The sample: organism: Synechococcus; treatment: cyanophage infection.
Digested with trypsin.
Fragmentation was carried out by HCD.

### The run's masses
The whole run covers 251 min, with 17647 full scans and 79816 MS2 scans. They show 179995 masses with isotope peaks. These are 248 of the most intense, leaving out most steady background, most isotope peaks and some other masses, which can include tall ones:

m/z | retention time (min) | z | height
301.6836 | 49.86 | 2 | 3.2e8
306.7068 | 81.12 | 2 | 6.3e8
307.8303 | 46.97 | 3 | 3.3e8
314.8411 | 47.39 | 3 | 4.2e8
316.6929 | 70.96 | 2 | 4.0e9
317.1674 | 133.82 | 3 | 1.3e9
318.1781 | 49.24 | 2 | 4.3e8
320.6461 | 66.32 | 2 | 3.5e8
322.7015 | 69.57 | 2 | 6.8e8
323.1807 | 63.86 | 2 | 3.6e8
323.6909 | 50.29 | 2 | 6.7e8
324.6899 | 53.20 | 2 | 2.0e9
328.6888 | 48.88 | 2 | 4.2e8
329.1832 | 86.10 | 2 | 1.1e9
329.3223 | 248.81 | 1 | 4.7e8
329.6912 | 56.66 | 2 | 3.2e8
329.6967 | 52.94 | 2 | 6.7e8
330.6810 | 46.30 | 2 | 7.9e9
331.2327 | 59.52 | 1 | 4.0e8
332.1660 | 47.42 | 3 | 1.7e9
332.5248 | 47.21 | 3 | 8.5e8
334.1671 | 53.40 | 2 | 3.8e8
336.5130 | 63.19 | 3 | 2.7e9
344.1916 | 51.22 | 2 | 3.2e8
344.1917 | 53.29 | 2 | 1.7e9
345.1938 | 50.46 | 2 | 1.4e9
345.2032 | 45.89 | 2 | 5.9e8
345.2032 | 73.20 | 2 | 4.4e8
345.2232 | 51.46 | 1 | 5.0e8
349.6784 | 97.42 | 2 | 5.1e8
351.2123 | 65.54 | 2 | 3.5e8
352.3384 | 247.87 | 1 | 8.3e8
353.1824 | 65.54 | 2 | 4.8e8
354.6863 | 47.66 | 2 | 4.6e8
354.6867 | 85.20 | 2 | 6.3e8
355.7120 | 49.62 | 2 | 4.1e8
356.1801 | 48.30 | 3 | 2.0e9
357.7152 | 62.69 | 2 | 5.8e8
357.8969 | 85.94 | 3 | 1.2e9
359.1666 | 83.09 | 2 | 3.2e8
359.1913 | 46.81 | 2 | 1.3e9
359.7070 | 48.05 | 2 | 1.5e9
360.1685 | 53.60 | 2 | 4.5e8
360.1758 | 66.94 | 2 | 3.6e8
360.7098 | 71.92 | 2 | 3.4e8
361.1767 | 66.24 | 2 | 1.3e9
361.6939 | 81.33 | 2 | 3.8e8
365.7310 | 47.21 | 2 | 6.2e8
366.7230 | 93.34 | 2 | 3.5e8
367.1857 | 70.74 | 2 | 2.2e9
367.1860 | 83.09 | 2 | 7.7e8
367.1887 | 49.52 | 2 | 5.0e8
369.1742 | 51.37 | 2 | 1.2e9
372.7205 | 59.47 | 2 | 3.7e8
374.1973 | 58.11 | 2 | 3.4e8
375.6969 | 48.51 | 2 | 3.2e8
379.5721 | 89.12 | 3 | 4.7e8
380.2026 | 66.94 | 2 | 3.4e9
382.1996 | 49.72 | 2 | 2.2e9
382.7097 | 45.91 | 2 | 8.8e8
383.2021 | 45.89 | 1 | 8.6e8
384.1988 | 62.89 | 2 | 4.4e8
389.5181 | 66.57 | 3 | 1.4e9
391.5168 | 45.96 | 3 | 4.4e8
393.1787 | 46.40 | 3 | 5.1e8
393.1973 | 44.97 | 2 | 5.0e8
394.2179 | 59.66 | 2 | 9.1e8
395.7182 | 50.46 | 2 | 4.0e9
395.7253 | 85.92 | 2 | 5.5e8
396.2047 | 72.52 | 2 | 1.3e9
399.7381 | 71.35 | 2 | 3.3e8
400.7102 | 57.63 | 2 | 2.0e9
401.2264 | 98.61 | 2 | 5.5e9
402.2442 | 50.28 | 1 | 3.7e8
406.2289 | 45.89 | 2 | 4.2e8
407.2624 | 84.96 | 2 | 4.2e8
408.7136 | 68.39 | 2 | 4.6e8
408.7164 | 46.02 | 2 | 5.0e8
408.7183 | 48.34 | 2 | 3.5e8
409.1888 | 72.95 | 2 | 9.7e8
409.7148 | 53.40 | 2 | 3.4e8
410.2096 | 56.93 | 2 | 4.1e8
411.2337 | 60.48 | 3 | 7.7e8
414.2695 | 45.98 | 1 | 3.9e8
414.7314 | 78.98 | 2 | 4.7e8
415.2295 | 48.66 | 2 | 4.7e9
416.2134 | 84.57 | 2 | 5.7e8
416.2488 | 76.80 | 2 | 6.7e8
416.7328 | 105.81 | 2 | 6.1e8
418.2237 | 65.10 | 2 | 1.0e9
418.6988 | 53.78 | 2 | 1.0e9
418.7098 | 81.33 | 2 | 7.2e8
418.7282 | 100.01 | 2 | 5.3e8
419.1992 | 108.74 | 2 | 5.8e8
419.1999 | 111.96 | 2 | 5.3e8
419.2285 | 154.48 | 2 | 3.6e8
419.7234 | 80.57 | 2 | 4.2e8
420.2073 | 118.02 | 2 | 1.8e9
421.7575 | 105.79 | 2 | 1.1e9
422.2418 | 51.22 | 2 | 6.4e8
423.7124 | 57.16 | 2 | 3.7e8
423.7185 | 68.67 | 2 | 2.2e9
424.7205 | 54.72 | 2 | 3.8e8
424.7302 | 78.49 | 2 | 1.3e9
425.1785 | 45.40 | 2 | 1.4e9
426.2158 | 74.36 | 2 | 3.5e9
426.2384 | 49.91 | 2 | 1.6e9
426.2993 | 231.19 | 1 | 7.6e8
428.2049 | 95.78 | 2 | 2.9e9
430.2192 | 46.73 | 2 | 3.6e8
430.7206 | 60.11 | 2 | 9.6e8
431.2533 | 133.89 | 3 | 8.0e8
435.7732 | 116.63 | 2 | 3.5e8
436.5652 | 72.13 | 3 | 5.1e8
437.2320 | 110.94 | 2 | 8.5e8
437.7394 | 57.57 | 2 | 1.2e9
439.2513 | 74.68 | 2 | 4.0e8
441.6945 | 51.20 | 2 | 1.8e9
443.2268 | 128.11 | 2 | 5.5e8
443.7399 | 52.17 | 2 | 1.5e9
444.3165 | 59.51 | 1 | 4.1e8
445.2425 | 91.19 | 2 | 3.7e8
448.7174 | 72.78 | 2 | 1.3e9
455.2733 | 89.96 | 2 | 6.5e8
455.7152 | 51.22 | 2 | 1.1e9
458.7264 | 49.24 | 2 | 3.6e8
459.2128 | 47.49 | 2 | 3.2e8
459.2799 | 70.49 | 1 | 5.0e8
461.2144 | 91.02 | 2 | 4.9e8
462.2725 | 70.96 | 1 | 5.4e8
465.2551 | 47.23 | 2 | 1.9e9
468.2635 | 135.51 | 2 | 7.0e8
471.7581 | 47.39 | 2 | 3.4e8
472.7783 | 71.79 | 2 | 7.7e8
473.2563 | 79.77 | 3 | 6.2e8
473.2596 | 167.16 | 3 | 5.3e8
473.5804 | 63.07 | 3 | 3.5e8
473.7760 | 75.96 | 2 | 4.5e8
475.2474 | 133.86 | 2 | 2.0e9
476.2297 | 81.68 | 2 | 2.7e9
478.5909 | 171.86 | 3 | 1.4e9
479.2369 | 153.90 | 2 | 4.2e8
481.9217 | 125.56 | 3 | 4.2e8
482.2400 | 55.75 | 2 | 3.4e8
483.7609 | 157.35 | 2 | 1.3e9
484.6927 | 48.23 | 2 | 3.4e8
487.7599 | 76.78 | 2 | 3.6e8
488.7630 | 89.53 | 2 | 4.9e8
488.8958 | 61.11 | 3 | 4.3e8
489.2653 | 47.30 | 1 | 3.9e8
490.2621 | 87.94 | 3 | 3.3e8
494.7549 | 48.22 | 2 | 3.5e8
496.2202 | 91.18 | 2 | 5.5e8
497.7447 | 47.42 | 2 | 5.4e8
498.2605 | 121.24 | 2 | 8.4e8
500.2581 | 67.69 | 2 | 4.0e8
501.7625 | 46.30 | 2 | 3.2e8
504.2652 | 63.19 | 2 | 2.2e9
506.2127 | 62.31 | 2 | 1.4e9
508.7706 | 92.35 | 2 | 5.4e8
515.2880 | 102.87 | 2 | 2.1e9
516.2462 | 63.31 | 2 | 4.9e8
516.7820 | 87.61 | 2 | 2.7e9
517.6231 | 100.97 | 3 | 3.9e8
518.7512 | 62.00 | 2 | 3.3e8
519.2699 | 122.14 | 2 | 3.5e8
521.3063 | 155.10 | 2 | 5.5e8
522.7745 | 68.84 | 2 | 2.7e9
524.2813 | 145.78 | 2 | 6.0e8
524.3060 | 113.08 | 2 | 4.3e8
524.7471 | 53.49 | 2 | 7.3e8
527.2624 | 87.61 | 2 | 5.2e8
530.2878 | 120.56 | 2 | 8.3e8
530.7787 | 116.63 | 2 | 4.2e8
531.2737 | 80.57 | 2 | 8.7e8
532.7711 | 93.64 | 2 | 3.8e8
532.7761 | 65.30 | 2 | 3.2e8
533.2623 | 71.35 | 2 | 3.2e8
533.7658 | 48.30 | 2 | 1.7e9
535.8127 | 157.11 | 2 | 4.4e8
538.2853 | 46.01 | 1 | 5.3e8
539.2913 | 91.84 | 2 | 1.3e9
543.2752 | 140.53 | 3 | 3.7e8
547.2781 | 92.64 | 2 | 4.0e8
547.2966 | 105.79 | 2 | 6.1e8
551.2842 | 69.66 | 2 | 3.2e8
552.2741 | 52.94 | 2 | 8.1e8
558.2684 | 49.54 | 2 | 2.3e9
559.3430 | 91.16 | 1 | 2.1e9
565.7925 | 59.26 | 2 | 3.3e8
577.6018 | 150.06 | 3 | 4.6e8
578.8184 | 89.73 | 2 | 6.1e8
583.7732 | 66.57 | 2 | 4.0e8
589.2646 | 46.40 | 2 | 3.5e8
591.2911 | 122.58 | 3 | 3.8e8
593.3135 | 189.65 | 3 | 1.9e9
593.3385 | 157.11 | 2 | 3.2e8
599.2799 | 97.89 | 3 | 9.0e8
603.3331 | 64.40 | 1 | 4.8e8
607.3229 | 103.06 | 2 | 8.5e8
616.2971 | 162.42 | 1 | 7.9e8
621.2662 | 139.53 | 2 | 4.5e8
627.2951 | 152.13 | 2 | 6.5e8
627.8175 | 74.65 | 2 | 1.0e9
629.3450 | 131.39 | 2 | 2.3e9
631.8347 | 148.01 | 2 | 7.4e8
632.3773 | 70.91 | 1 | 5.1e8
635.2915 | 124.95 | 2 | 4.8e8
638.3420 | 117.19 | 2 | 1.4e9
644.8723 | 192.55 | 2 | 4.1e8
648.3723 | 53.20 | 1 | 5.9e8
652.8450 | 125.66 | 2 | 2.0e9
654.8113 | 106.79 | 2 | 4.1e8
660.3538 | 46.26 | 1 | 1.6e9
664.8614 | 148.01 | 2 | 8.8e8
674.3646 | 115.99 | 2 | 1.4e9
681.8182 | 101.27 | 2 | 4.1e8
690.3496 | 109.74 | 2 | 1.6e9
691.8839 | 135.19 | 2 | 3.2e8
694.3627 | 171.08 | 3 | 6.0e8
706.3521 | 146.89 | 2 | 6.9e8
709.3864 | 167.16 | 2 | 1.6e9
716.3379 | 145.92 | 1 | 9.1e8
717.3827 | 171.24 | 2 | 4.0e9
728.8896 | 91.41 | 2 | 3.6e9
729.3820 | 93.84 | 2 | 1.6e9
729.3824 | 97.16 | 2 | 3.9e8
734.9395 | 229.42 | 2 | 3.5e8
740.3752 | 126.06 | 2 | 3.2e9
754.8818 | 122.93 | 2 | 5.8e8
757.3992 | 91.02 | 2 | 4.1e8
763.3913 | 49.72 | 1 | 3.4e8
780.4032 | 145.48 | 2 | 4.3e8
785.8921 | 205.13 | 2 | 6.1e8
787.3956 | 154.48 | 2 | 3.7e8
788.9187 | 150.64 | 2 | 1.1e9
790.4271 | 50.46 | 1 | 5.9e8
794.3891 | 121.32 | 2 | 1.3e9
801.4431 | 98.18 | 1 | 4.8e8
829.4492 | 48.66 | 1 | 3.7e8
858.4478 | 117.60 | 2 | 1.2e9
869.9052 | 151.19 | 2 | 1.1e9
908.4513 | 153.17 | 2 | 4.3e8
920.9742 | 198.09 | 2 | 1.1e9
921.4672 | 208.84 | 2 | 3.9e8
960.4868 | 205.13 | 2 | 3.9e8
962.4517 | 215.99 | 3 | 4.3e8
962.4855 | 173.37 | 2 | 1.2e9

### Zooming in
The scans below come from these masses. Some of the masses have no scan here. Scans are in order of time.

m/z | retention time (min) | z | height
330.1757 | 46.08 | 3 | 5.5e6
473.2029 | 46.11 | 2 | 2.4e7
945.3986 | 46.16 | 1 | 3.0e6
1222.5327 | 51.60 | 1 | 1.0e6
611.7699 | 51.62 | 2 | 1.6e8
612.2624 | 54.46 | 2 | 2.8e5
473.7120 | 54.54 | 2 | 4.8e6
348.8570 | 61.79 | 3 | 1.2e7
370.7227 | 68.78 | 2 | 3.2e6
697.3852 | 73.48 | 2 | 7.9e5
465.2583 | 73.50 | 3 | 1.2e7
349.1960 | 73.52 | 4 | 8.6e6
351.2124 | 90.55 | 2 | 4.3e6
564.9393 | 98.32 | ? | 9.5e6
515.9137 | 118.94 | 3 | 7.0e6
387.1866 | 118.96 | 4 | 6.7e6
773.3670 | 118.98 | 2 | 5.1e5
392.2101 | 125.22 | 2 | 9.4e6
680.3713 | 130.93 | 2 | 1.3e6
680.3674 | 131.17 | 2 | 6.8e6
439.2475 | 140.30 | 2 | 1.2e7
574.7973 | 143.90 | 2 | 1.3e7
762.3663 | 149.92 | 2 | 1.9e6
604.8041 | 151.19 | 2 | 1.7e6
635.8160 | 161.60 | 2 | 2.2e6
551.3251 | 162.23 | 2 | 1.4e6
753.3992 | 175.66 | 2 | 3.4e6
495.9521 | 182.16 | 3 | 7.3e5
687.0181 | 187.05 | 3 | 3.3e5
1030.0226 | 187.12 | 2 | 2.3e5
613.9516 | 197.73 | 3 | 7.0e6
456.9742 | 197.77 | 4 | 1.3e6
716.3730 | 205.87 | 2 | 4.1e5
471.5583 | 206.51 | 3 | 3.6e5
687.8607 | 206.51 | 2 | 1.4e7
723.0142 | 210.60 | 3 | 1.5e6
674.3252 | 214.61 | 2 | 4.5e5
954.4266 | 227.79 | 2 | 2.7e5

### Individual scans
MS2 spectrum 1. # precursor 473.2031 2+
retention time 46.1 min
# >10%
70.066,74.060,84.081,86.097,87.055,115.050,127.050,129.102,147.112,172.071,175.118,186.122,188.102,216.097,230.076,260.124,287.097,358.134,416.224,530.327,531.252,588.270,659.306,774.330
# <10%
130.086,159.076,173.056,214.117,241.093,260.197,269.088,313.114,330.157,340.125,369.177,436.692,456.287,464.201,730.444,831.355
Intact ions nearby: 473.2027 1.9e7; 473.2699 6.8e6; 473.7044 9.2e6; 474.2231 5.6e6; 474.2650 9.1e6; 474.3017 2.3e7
Suggested sequence: GGGDAGDRPSG
Assignment confidence: 0.99
Ions assigned: y3 at 260.12, y4 at 416.22, y5 at 531.25, y6 at 588.27, y7 at 659.31, y7^2 at 330.16, y8 at 774.33, y9 at 831.36, b2 at 115.05, b3 at 172.07, b4 at 287.10, b5 at 358.13, b4-H2O at 269.09, b5-H2O at 340.13, a2 at 87.06, prec-H2O^2 at 464.20, int. GD at 173.06, int. GGD at 230.08, imm P at 70.07

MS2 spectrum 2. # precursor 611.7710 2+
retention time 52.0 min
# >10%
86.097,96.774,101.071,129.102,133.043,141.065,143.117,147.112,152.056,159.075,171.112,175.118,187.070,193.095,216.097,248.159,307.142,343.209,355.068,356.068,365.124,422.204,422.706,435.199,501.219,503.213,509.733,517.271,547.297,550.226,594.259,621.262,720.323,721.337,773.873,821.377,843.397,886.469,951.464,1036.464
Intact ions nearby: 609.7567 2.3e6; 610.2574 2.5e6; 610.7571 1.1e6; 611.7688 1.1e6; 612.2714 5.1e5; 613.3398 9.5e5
Suggested sequence: GESQTVADQC[+57.0215]K
Assignment confidence: 0.99
Ions assigned: y1 at 147.11, y2 at 307.14, y3 at 435.20, y4 at 550.23, y5 at 621.26, y6 at 720.32, y7 at 821.38, y9 at 1036.46, b2 at 187.07, y1-H2O at 129.10, y9-H2O^2 at 509.73, a2 at 159.08, int. VA-CO at 143.12, int. VA at 171.11, int. SQ at 216.10, imm Q at 101.07, imm C(cam) at 133.04

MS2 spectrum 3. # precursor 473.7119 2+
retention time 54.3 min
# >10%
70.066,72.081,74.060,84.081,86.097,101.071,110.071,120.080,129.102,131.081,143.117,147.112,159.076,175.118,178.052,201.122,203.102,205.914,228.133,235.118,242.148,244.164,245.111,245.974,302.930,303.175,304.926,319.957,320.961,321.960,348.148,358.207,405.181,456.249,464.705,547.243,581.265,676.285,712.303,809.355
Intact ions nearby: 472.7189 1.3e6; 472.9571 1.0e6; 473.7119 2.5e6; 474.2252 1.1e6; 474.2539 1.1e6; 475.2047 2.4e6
Suggested sequence: HPMAYGDR
Assignment confidence: 0.95
Ions assigned: y1 at 175.12, y5 at 581.27, y6 at 712.30, y7 at 809.36, y7^2 at 405.18, b2 at 235.12, b3-H2O at 348.15, prec-H2O^2 at 464.71, imm P at 70.07, imm H at 110.07

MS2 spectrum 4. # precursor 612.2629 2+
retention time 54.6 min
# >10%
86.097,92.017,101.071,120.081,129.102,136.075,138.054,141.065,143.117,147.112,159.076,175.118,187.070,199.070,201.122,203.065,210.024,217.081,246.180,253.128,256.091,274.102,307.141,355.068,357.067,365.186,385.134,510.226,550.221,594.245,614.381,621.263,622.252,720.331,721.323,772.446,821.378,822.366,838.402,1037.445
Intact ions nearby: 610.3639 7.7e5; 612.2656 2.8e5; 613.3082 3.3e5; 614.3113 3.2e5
Against scan 2, this peptide measures about 0.98 Da heavier. Shared peaks include scan 2's b2, y1, y2, y4, y5, y6 and y7. Moved by the same mass: that scan's y9 to 1037.45.
Suggested sequence: GESQ[+0.9840]TVADQC[+57.0215]K
Assignment confidence: 0.98
Ions assigned: y1 at 147.11, y2 at 307.14, y4 at 550.22, y5 at 621.26, y6 at 720.33, y7 at 821.38, y9 at 1037.45, b2 at 187.07, b3 at 274.10, y1-H2O at 129.10, y9-H2O^2 at 510.23, b3-H2O at 256.09, b4-H2O at 385.13, a2 at 159.08, int. ES-H2O at 199.07, int. TV at 201.12, int. ES at 217.08, imm Q at 101.07

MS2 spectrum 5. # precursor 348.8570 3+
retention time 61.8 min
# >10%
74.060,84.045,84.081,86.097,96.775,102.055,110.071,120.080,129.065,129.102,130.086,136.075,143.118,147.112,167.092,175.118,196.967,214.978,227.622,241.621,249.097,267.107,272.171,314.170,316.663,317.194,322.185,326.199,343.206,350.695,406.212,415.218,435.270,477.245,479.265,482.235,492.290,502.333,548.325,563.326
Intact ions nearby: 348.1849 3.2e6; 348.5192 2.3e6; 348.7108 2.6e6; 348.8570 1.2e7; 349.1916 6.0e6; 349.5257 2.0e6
Suggested sequence: SKEHAGLFR
Assignment confidence: 0.99
Ions assigned: y1 at 175.12, y2 at 322.19, y3 at 435.27, y4 at 492.29, y5 at 563.33, y6^2 at 350.70, y7^2 at 415.22, y8^2 at 479.27, b4 at 482.24, b4^2 at 241.62, y7-H2O^2 at 406.21, int. AG at 129.07, int. EH-H2O at 249.10, int. EH at 267.11, imm E-H2O at 84.05, imm K-NH3 at 84.08, imm L/I at 86.10, imm E at 102.06, imm H at 110.07, imm F at 120.08

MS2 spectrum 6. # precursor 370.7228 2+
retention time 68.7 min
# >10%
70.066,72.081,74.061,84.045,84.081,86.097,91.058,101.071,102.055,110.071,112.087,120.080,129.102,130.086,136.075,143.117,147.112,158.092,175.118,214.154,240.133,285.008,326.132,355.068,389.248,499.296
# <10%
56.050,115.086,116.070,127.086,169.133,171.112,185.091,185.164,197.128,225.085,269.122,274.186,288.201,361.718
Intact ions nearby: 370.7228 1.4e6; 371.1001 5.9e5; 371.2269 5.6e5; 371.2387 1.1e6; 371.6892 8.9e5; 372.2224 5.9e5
Suggested sequence: QGLAPVR
Assignment confidence: 0.75
Also possible: QLGAPVR (0.05)
The peaks leave doubt about the order of one residue pair.
Ions assigned, assuming the first: y1 at 175.12, y2 at 274.19, a1 at 101.07, a2 at 158.09, prec-H2O^2 at 361.72, imm P at 70.07, imm V at 72.08, imm Q-NH3 at 84.05, imm L/I at 86.10, imm R-NH3 at 112.09

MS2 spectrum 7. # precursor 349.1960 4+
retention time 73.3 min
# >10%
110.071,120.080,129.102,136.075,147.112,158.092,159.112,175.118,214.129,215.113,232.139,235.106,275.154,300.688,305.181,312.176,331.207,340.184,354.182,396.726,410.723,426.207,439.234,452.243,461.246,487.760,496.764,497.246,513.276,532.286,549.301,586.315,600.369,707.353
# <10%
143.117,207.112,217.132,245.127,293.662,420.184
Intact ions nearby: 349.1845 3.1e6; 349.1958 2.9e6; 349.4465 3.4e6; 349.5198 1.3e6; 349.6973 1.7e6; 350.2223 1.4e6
Suggested sequence: LRQDGHLTAAVGR
Assignment confidence: 0.99
Ions assigned: y1 at 175.12, y2 at 232.14, y3 at 331.21, b4 at 513.28, b6 at 707.35, b6^2 at 354.18, b7^2 at 410.72, b8^2 at 461.25, b9^2 at 496.76, b10^2 at 532.29, y1-NH3 at 158.09, y2-H2O at 214.13, y2-NH3 at 215.11, b8-H2O^2 at 452.24, b9-H2O^2 at 487.76, imm H at 110.07

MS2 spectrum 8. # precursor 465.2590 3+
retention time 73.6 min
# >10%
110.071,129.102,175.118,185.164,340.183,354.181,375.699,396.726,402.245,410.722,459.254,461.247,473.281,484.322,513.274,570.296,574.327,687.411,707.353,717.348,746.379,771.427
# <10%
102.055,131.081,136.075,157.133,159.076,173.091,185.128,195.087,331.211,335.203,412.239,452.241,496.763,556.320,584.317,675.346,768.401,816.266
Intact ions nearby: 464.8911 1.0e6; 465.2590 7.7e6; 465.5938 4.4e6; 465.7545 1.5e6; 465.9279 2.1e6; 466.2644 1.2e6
Same neutral mass as scan 7, at another charge and at about the same time. The peaks in common include that scan's b4, b6, b6^2, b7^2, b8^2, b9^2, y1 and y3.
Suggested sequence: LRQDGHLTAAVGR
Assignment confidence: 0.99
Ions assigned: y1 at 175.12, y3 at 331.21, y4 at 402.25, y5 at 473.28, y6 at 574.33, y7 at 687.41, b4 at 513.27, b5 at 570.30, b6 at 707.35, b6^2 at 354.18, b7^2 at 410.72, b8^2 at 461.25, b9^2 at 496.76, y6-H2O at 556.32, y7-H2O^2 at 335.20, b8-H2O^2 at 452.24, prec-H2O^3 at 459.25, int. TA at 173.09, int. GH at 195.09, imm H at 110.07

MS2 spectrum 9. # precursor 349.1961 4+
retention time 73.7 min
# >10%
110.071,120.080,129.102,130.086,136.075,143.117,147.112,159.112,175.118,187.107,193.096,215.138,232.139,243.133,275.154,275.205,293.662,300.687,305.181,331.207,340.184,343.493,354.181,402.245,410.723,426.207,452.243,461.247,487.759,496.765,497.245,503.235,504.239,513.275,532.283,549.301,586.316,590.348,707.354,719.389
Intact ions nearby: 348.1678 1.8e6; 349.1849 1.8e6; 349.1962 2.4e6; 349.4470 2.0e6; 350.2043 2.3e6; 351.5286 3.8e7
Same neutral mass as scan 8, in a different charge state and at about the same time. The peaks in common include scan 8's b6, b6^2, b7^2, b8^2, b9^2, y1, y3 and y4.
Suggested sequence: LRQDGHLTAAVGR
Assignment confidence: 0.99
Ions assigned: y1 at 175.12, y2 at 232.14, y3 at 331.21, y4 at 402.25, b4 at 513.28, b6 at 707.35, b6^2 at 354.18, b7^2 at 410.72, b8^2 at 461.25, b9^2 at 496.77, b10^2 at 532.28, b8-H2O^2 at 452.24, b9-H2O^2 at 487.76, int. LT at 215.14, imm H at 110.07

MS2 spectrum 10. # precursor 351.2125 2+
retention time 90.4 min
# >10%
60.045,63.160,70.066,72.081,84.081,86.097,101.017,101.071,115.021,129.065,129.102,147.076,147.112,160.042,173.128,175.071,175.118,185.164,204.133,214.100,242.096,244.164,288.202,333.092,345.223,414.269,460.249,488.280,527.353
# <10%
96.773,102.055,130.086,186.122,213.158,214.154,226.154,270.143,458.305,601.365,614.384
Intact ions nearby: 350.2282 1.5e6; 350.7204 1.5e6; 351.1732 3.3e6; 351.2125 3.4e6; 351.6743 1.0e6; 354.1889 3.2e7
Suggested sequence: SSLGIPK
Assignment confidence: 0.99
Ions assigned: y1 at 147.11, y2 at 244.16, y4 at 414.27, y5 at 527.35, y6 at 614.38, b2 at 175.07, y1-H2O at 129.10, y1-NH3 at 130.09, y2-H2O at 226.15, b3-H2O at 270.14, a1 at 60.05, a2 at 147.08, imm P at 70.07, imm K-NH3 at 84.08, imm L/I at 86.10

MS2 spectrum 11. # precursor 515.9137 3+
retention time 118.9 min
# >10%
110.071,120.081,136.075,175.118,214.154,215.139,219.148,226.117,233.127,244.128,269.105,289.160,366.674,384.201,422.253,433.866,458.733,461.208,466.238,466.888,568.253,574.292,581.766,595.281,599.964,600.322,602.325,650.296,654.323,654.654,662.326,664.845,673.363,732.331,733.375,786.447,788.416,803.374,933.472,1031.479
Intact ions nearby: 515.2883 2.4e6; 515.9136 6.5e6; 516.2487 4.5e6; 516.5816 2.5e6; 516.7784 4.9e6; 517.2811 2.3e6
Suggested sequence: FVHMDIAHEYQR
Assignment confidence: 0.99
Ions assigned: y1 at 175.12, y3 at 466.24, y4 at 595.28, y5 at 732.33, y5^2 at 366.67, y6 at 803.37, y7^2 at 458.73, y8 at 1031.48, y9^2 at 581.77, y10^2 at 650.30, y10^3 at 433.87, y11^3 at 466.89, b3 at 384.20, a2 at 219.15, int. HM at 269.11, imm H at 110.07, imm F at 120.08, imm Y at 136.08

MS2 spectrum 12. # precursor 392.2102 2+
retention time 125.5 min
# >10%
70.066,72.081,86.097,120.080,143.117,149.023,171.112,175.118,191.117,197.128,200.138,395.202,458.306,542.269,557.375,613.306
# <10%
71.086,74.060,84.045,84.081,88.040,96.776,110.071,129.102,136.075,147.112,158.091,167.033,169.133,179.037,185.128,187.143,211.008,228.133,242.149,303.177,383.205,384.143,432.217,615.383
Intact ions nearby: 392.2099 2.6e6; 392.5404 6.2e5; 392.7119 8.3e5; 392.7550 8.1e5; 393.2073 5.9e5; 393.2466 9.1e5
Suggested sequence: GLAFGYR
Assignment confidence: 0.90
Ions assigned: y1 at 175.12, y3 at 395.20, y4 at 542.27, y5 at 613.31, b2 at 171.11, b3 at 242.15, y1-NH3 at 158.09, a2 at 143.12, prec-H2O^2 at 383.21, int. LA at 185.13, imm L/I at 86.10, imm F at 120.08, imm Y at 136.08

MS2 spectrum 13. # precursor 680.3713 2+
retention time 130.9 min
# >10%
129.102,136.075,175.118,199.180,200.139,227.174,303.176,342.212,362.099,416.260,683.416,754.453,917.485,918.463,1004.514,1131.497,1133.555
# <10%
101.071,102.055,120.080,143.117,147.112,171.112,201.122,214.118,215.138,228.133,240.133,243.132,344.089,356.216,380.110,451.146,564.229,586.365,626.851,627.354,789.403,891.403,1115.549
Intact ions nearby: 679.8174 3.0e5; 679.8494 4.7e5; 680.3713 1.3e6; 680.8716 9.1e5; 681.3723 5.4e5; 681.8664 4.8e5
Suggested sequence: LIESM[+31.9898]APGIIQR
Assignment confidence: 0.90
Ions assigned: y1 at 175.12, y2 at 303.18, y3 at 416.26, y5 at 586.37, y6 at 683.42, y6^2 at 342.21, y7 at 754.45, y8 at 917.49, y9 at 1004.51, y10 at 1133.56, b2 at 227.17, b3 at 356.22, y10-H2O at 1115.55, a2 at 199.18, int. GI-CO at 143.12, int. GI at 171.11, int. IE-CO at 215.14, int. IE at 243.13, int. ESM[+31.9898]-H2O at 362.10, int. ESM[+31.9898] at 380.11, int. ESM[+31.9898]A at 451.15, imm Q at 101.07, imm E at 102.06

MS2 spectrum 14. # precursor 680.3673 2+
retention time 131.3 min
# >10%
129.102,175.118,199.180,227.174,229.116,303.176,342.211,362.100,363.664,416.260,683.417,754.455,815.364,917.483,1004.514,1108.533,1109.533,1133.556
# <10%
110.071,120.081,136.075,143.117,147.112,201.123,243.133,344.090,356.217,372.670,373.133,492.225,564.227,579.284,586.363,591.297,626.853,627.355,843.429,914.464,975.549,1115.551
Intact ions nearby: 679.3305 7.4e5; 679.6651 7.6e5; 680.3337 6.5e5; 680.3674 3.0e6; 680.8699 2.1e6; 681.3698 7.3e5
The same precursor as scan 13 and at about the same time. Recurring here: that scan's y3, y5, y6, y6^2, y7, y8, y9 and y10.
Suggested sequence: LIESM[+31.9898]APGIIQR
Assignment confidence: 0.90
Ions assigned: y1 at 175.12, y2 at 303.18, y3 at 416.26, y5 at 586.36, y6 at 683.42, y6^2 at 342.21, y7 at 754.46, y8 at 917.48, y9 at 1004.51, y10 at 1133.56, b2 at 227.17, b3 at 356.22, y10-H2O at 1115.55, a2 at 199.18, int. IE at 243.13

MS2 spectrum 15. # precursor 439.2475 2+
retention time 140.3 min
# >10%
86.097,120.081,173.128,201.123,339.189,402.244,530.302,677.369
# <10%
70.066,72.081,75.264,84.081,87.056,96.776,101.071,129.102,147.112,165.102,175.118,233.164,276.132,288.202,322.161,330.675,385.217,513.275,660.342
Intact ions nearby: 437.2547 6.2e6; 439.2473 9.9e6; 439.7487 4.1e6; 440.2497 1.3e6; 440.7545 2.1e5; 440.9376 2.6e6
Suggested sequence: SLFQNLR
Assignment confidence: 0.99
Ions assigned: y1 at 175.12, y2 at 288.20, y3 at 402.24, y4 at 530.30, y5 at 677.37, y5^2 at 339.19, b2 at 201.12, y3-NH3 at 385.22, y4-NH3 at 513.28, y5-NH3 at 660.34, y5-NH3^2 at 330.68, a2 at 173.13, int. FQ at 276.13, imm L/I at 86.10, imm N at 87.06, imm Q at 101.07, imm F at 120.08

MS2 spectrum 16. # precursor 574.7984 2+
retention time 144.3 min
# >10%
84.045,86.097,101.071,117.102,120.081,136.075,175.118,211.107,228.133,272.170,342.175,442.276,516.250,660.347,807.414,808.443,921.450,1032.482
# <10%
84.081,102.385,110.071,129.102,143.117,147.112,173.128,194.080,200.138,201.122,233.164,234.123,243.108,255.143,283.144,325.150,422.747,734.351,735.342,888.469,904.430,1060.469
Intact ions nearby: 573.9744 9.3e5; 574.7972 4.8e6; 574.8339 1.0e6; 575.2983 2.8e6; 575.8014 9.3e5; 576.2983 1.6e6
Suggested sequence: VQNFSMGLPR
Assignment confidence: 0.99
Ions assigned: y1 at 175.12, y2 at 272.17, y4 at 442.28, y6 at 660.35, y7 at 807.41, y8 at 921.45, b2 at 228.13, b3 at 342.18, y2-NH3 at 255.14, y8-NH3 at 904.43, y9-NH3 at 1032.48, b2-NH3 at 211.11, b3-NH3 at 325.15, a2 at 200.14, int. QN at 243.11, imm Q-NH3 at 84.05, imm L/I at 86.10, imm Q at 101.07, imm F at 120.08

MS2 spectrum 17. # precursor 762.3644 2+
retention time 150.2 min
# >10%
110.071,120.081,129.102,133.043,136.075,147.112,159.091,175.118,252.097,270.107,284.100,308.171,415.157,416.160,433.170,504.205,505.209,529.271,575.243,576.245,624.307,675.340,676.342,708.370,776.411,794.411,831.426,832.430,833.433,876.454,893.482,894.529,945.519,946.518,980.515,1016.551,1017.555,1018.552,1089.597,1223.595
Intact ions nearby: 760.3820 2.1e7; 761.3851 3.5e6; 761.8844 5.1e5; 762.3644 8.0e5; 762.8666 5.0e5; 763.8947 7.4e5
Suggested sequence: WNDQSVGIASGSFR
Assignment confidence: 0.99
Ions assigned: y1 at 175.12, y6 at 624.31, y8 at 794.41, y9 at 893.48, y10 at 980.52, y12 at 1223.60, b3 at 416.16, y8-H2O at 776.41, y9-NH3 at 876.45, b2-NH3 at 284.10, imm F at 120.08, imm W at 159.09

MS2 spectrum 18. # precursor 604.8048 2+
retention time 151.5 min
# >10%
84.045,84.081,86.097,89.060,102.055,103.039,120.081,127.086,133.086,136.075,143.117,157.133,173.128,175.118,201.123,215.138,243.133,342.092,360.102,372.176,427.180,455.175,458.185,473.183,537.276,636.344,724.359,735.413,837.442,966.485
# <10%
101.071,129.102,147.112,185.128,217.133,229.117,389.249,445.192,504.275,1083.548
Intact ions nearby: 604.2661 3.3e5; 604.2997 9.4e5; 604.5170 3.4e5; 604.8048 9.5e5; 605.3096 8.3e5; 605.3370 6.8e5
Suggested sequence: LEELGYDLTR
Assignment confidence: 0.90
Ions assigned: y1 at 175.12, y3 at 389.25, y4 at 504.28, y6 at 724.36, y7 at 837.44, y8 at 966.49, b2 at 243.13, b3 at 372.18, a2 at 215.14, int. DL-CO at 201.12, int. DL at 229.12, imm E-H2O at 84.05, imm L/I at 86.10, imm E at 102.06, imm Y at 136.08

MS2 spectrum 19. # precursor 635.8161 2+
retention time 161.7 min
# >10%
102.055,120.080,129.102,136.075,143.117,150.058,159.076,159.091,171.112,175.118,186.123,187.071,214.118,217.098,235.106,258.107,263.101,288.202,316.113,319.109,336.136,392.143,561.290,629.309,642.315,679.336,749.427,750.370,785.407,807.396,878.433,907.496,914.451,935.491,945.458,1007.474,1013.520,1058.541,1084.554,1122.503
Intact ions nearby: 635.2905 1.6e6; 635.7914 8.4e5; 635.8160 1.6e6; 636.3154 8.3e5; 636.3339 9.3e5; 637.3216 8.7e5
Suggested sequence: GEAVERPPVWM
Assignment confidence: 0.99
Ions assigned: y1 at 150.06, y2 at 336.14, y5 at 629.31, y6 at 785.41, y7 at 914.45, y8 at 1013.52, y9 at 1084.55, b2 at 187.07, b3 at 258.11, b6 at 642.32, b9 at 935.49, b10^2 at 561.29, a2 at 159.08, a9 at 907.50, imm E at 102.06, imm W at 159.09

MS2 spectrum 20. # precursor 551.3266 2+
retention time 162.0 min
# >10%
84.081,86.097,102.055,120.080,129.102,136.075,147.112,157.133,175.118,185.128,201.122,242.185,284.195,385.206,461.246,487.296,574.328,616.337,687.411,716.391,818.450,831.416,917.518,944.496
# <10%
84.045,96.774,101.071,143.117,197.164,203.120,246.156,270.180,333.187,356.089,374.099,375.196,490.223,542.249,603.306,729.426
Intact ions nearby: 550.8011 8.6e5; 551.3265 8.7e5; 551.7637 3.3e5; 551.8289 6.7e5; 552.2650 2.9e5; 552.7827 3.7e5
Suggested sequence: LAVMLLQASR
Assignment confidence: 0.99
Ions assigned: y1 at 175.12, y3 at 333.19, y4 at 461.25, y5 at 574.33, y6 at 687.41, y7 at 818.45, y8 at 917.52, b2 at 185.13, b3 at 284.20, a2 at 157.13, imm Q-NH3 at 84.05, imm L/I at 86.10, imm Q at 101.07

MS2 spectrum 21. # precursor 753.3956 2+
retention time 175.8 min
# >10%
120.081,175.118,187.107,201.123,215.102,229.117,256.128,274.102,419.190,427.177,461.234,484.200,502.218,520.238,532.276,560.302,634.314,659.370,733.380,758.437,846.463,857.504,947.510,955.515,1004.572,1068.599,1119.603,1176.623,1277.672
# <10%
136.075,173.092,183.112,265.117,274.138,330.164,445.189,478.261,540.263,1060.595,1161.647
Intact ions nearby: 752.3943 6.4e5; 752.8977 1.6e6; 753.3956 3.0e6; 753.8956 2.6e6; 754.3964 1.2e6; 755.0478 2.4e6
Suggested sequence: LDTGDFVVVVNAEK
Assignment confidence: 0.99
Ions assigned: y4 at 461.23, y5 at 560.30, y6 at 659.37, y7 at 758.44, y8 at 857.50, y9 at 1004.57, y10 at 1119.60, y11 at 1176.62, y12 at 1277.67, b2 at 229.12, b3 at 330.16, b5 at 502.22, b5-H2O at 484.20, a2 at 201.12, int. DTG at 274.10, int. GDFV at 419.19, imm F at 120.08

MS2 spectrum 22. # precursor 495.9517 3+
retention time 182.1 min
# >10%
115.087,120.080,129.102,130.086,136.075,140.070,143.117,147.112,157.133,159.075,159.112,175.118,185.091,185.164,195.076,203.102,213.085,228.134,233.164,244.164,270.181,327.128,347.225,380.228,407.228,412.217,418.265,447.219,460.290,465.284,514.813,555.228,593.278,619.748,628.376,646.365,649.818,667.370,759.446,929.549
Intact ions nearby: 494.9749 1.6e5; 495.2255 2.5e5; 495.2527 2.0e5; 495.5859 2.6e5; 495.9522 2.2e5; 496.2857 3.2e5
Suggested sequence: ETGGLVGLIWK[+57.0215]QK
Assignment confidence: 0.75
Ions assigned: y1 at 147.11, y3 at 460.29, y4 at 646.37, y5 at 759.45, y5^2 at 380.23, y7 at 929.55, y7^2 at 465.28, y8^2 at 514.81, y11^2 at 628.38, y1-H2O at 129.10, y1-NH3 at 130.09, b2-H2O at 213.09, b4-H2O at 327.13, a2 at 203.10, int. GGL at 228.13, int. GLV at 270.18

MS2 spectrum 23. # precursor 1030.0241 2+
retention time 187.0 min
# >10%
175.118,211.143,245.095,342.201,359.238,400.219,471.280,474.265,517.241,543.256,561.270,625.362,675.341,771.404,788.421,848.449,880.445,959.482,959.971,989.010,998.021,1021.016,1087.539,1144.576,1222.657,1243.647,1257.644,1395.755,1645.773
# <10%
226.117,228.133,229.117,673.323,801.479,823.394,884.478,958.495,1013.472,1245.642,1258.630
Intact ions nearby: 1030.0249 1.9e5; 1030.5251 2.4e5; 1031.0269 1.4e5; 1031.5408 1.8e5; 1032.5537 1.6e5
Suggested sequence: [+42.0106]-VGTPM[+15.9949]SGKPTEDTLIDALR
Assignment confidence: 0.90
Ions assigned: y1 at 175.12, y3 at 359.24, y4 at 474.27, y7 at 801.48, y11 at 1243.65, y16^2 at 880.45, y18^2 at 959.48, y16-CH4SO^2 at 848.45, prec-CH4SO^2 at 998.02, prec-H2O^2 at 1021.02, int. LID at 342.20, int. PM[+15.9949]SGK at 517.24

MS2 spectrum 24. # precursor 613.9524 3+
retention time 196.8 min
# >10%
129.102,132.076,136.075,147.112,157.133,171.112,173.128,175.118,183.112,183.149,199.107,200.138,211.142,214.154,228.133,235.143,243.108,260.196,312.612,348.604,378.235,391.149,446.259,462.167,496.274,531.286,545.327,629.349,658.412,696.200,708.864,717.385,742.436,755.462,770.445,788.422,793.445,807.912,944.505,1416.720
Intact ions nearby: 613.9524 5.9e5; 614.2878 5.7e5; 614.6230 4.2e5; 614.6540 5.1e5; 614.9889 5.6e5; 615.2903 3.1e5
Suggested sequence: NQGGLGDINYPLVADLK, carrying an iron(III) ion in place of three protons (+52.911 Da) at an undetermined site
Assignment confidence: 0.40
Ions assigned: y1 at 147.11, y2 at 260.20, y4 at 446.26, y5 at 545.33, y6 at 658.41, y7 at 755.46, y7^2 at 378.24, b2 at 243.11, y1-H2O at 129.10, int. GGL at 228.13, int. PLVAD at 496.27, imm Y at 136.08

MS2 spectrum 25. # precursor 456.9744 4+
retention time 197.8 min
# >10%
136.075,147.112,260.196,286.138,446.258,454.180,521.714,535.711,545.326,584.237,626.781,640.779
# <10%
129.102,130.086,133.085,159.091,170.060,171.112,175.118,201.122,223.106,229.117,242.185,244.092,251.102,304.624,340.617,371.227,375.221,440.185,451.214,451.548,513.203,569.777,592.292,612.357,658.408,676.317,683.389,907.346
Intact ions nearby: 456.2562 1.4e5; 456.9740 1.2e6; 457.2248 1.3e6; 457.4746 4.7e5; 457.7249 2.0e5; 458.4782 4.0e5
Suggested sequence: NQGGLGDINYPLVADLK with a calcium ion in place of two protons (+37.947 Da); the site is not settled
Assignment confidence: 0.40
Ions assigned: y1 at 147.11, y2 at 260.20, y3 at 375.22, y4 at 446.26, y5 at 545.33, y6 at 658.41, b9 at 907.35, y1-H2O at 129.10, y1-NH3 at 130.09, y2-H2O at 242.19, int. VAD at 286.14, imm Y at 136.08

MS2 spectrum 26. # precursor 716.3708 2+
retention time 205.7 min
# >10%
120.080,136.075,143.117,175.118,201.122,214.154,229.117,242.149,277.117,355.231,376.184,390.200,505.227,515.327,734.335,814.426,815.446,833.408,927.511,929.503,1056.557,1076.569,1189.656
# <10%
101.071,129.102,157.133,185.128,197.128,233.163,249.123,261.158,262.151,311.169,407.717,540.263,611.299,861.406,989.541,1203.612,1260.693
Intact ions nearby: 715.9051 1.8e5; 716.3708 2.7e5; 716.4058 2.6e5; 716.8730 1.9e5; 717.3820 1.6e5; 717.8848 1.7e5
Suggested sequence: DLFELPAE[+57.0215]ELAK
Assignment confidence: 0.20
Also possible: DLFELPAEE[+57.0215]LAK (0.20)
The fragments leave the site open.
Ions assigned, assuming the first: y7 at 814.43, y7^2 at 407.72, y8 at 927.51, y9 at 1056.56, y10 at 1203.61, b2 at 229.12, b3 at 376.18, b4 at 505.23, y1-H2O at 129.10, a2 at 201.12, int. LFE at 390.20, imm F at 120.08

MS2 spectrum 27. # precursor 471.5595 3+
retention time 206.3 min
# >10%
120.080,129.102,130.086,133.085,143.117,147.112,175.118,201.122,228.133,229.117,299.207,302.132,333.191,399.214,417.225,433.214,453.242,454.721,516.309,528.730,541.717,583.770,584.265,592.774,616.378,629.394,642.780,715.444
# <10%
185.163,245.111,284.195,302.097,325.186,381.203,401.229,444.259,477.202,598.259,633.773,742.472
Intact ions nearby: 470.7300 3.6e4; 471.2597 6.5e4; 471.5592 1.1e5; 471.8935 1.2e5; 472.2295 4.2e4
Suggested sequence: no peptide assigned

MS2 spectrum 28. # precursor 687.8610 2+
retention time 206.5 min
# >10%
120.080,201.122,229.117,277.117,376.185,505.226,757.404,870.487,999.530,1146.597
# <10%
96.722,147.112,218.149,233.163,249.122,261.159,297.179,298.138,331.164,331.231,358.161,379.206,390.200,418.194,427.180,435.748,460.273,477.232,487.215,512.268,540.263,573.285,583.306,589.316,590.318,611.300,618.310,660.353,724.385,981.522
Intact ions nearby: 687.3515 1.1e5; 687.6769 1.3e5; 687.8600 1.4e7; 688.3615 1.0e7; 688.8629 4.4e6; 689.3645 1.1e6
Suggested sequence: DLFELPAEELAK
Assignment confidence: 0.99
Ions assigned: y1 at 147.11, y2 at 218.15, y3 at 331.23, y4 at 460.27, y5 at 589.32, y6 at 660.35, y7 at 757.40, y7^2 at 379.21, y8 at 870.49, y8^2 at 435.75, y9 at 999.53, y10 at 1146.60, b2 at 229.12, b3 at 376.19, b4 at 505.23, b5 at 618.31, y9-H2O at 981.52, b4-H2O at 487.22, a2 at 201.12, a4 at 477.23, a5 at 590.32, int. LF-CO at 233.16, int. FE-CO at 249.12, int. LF at 261.16, int. FE at 277.12, int. PAE at 298.14, int. LFE at 390.20, int. PAEE at 427.18, int. PAEEL at 540.26, int. PAEELA at 611.30, imm F at 120.08

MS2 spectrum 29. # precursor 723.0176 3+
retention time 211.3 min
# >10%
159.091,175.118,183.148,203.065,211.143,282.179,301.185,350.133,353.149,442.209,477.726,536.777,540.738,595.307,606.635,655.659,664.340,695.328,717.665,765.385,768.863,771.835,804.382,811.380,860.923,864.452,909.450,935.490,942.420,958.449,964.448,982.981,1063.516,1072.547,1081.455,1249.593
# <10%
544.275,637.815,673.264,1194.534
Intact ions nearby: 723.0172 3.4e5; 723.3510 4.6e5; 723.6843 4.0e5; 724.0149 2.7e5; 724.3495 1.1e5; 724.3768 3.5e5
Suggested sequence: SDFPLAFDAMHAVTGPYATR
Assignment confidence: 0.90
Ions assigned: y1 at 175.12, y6 at 664.34, y7 at 765.39, y8 at 864.45, y9 at 935.49, y10 at 1072.55, y10^2 at 536.78, y12^2 at 637.82, y13^2 at 695.33, y14^2 at 768.86, y15^2 at 804.38, y16^2 at 860.92, y17^2 at 909.45, y17^3 at 606.64, y18^2 at 982.98, y18^3 at 655.66, b2 at 203.07, b3 at 350.13, int. PL-CO at 183.15, int. PL at 211.14, int. PLA at 282.18, int. PLAFD at 544.28

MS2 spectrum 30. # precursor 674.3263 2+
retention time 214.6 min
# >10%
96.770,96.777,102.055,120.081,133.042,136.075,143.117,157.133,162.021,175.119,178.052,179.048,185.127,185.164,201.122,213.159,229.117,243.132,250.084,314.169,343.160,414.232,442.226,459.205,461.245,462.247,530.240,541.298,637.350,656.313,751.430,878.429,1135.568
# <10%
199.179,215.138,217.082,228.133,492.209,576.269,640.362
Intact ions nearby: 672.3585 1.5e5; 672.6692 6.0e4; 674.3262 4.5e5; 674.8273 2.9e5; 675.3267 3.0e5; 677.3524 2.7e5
Suggested sequence: DLNVVVSELEAC[+57.0215]
Assignment confidence: 0.99
Ions assigned: y1 at 179.05, y2 at 250.08, y4 at 492.21, b2 at 229.12, b3 at 343.16, b4 at 442.23, b5 at 541.30, b6 at 640.36, a2 at 201.12, a4 at 414.23, int. LEA at 314.17, int. SELE at 459.21, imm E at 102.06, imm C(cam) at 133.04

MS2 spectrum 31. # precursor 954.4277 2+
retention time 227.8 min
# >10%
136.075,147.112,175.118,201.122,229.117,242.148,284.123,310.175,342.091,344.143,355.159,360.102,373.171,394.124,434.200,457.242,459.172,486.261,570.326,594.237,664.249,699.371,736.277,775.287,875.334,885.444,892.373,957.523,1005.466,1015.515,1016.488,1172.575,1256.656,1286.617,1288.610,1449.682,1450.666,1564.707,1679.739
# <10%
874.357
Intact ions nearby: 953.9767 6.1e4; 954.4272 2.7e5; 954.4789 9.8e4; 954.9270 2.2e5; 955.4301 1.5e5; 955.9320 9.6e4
Suggested sequence: VEDDYNK[+27.9949]MWEIFYK
Assignment confidence: 0.90
Ions assigned: y1 at 147.11, y2 at 310.18, y3 at 457.24, y4 at 570.33, y5 at 699.37, y6 at 885.44, y7 at 1016.49, y8 at 1172.58, y9 at 1286.62, y10 at 1449.68, y11 at 1564.71, y12 at 1679.74, b2 at 229.12, b3 at 344.14, b4 at 459.17, b6 at 736.28, b7-H2O at 874.36, b7-NH3 at 875.33, a2 at 201.12, int. EDD-H2O at 342.09, int. EDD at 360.10, int. DDY at 394.12, int. YNK[+27.9949] at 434.20, imm Y at 136.08

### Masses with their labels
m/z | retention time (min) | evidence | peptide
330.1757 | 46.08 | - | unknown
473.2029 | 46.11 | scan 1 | GGGDAGDRPSG
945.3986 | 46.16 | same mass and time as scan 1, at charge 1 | GGGDAGDRPSG
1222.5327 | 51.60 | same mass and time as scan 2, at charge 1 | GESQTVADQC[+57.0215]K
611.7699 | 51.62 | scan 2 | GESQTVADQC[+57.0215]K
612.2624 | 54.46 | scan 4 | GESQ[+0.9840]TVADQC[+57.0215]K
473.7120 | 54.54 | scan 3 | HPMAYGDR
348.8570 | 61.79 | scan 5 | SKEHAGLFR
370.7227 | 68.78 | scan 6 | QGLAPVR (uncertain)
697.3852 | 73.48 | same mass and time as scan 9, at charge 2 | LRQDGHLTAAVGR
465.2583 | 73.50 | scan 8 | LRQDGHLTAAVGR
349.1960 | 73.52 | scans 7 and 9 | LRQDGHLTAAVGR
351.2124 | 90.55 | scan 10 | SSLGIPK
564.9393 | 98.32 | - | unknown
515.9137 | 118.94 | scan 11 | FVHMDIAHEYQR
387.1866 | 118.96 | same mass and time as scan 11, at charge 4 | FVHMDIAHEYQR
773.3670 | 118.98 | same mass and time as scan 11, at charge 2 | FVHMDIAHEYQR
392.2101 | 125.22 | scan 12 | GLAFGYR
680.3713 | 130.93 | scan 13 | LIESM[+31.9898]APGIIQR
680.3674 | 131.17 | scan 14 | LIESM[+31.9898]APGIIQR
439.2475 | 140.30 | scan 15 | SLFQNLR
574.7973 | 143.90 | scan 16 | VQNFSMGLPR
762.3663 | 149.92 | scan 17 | WNDQSVGIASGSFR
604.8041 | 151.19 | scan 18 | LEELGYDLTR
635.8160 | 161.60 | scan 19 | GEAVERPPVWM
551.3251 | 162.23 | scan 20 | LAVMLLQASR
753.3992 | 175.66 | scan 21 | LDTGDFVVVVNAEK
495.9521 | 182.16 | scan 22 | ETGGLVGLIWK[+57.0215]QK (uncertain)
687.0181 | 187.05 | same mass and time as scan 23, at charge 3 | [+42.0106]-VGTPM[+15.9949]SGKPTEDTLIDALR
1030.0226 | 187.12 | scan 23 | [+42.0106]-VGTPM[+15.9949]SGKPTEDTLIDALR
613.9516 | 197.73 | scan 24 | NQGGLGDINYPLVADLK with an iron(III) ion in place of three protons (+52.911 Da) (unlocalised) (only a guess)
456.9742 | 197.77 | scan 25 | NQGGLGDINYPLVADLK plus a calcium ion in place of two protons (+37.947 Da), site not determined (only a guess)
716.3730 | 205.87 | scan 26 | DLFELPAE[+57.0215]ELAK (only a guess)
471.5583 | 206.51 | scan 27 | unknown
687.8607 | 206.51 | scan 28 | DLFELPAEELAK
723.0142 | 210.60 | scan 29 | SDFPLAFDAMHAVTGPYATR
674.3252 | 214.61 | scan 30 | DLNVVVSELEAC[+57.0215]
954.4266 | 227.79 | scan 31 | VEDDYNK[+27.9949]MWEIFYK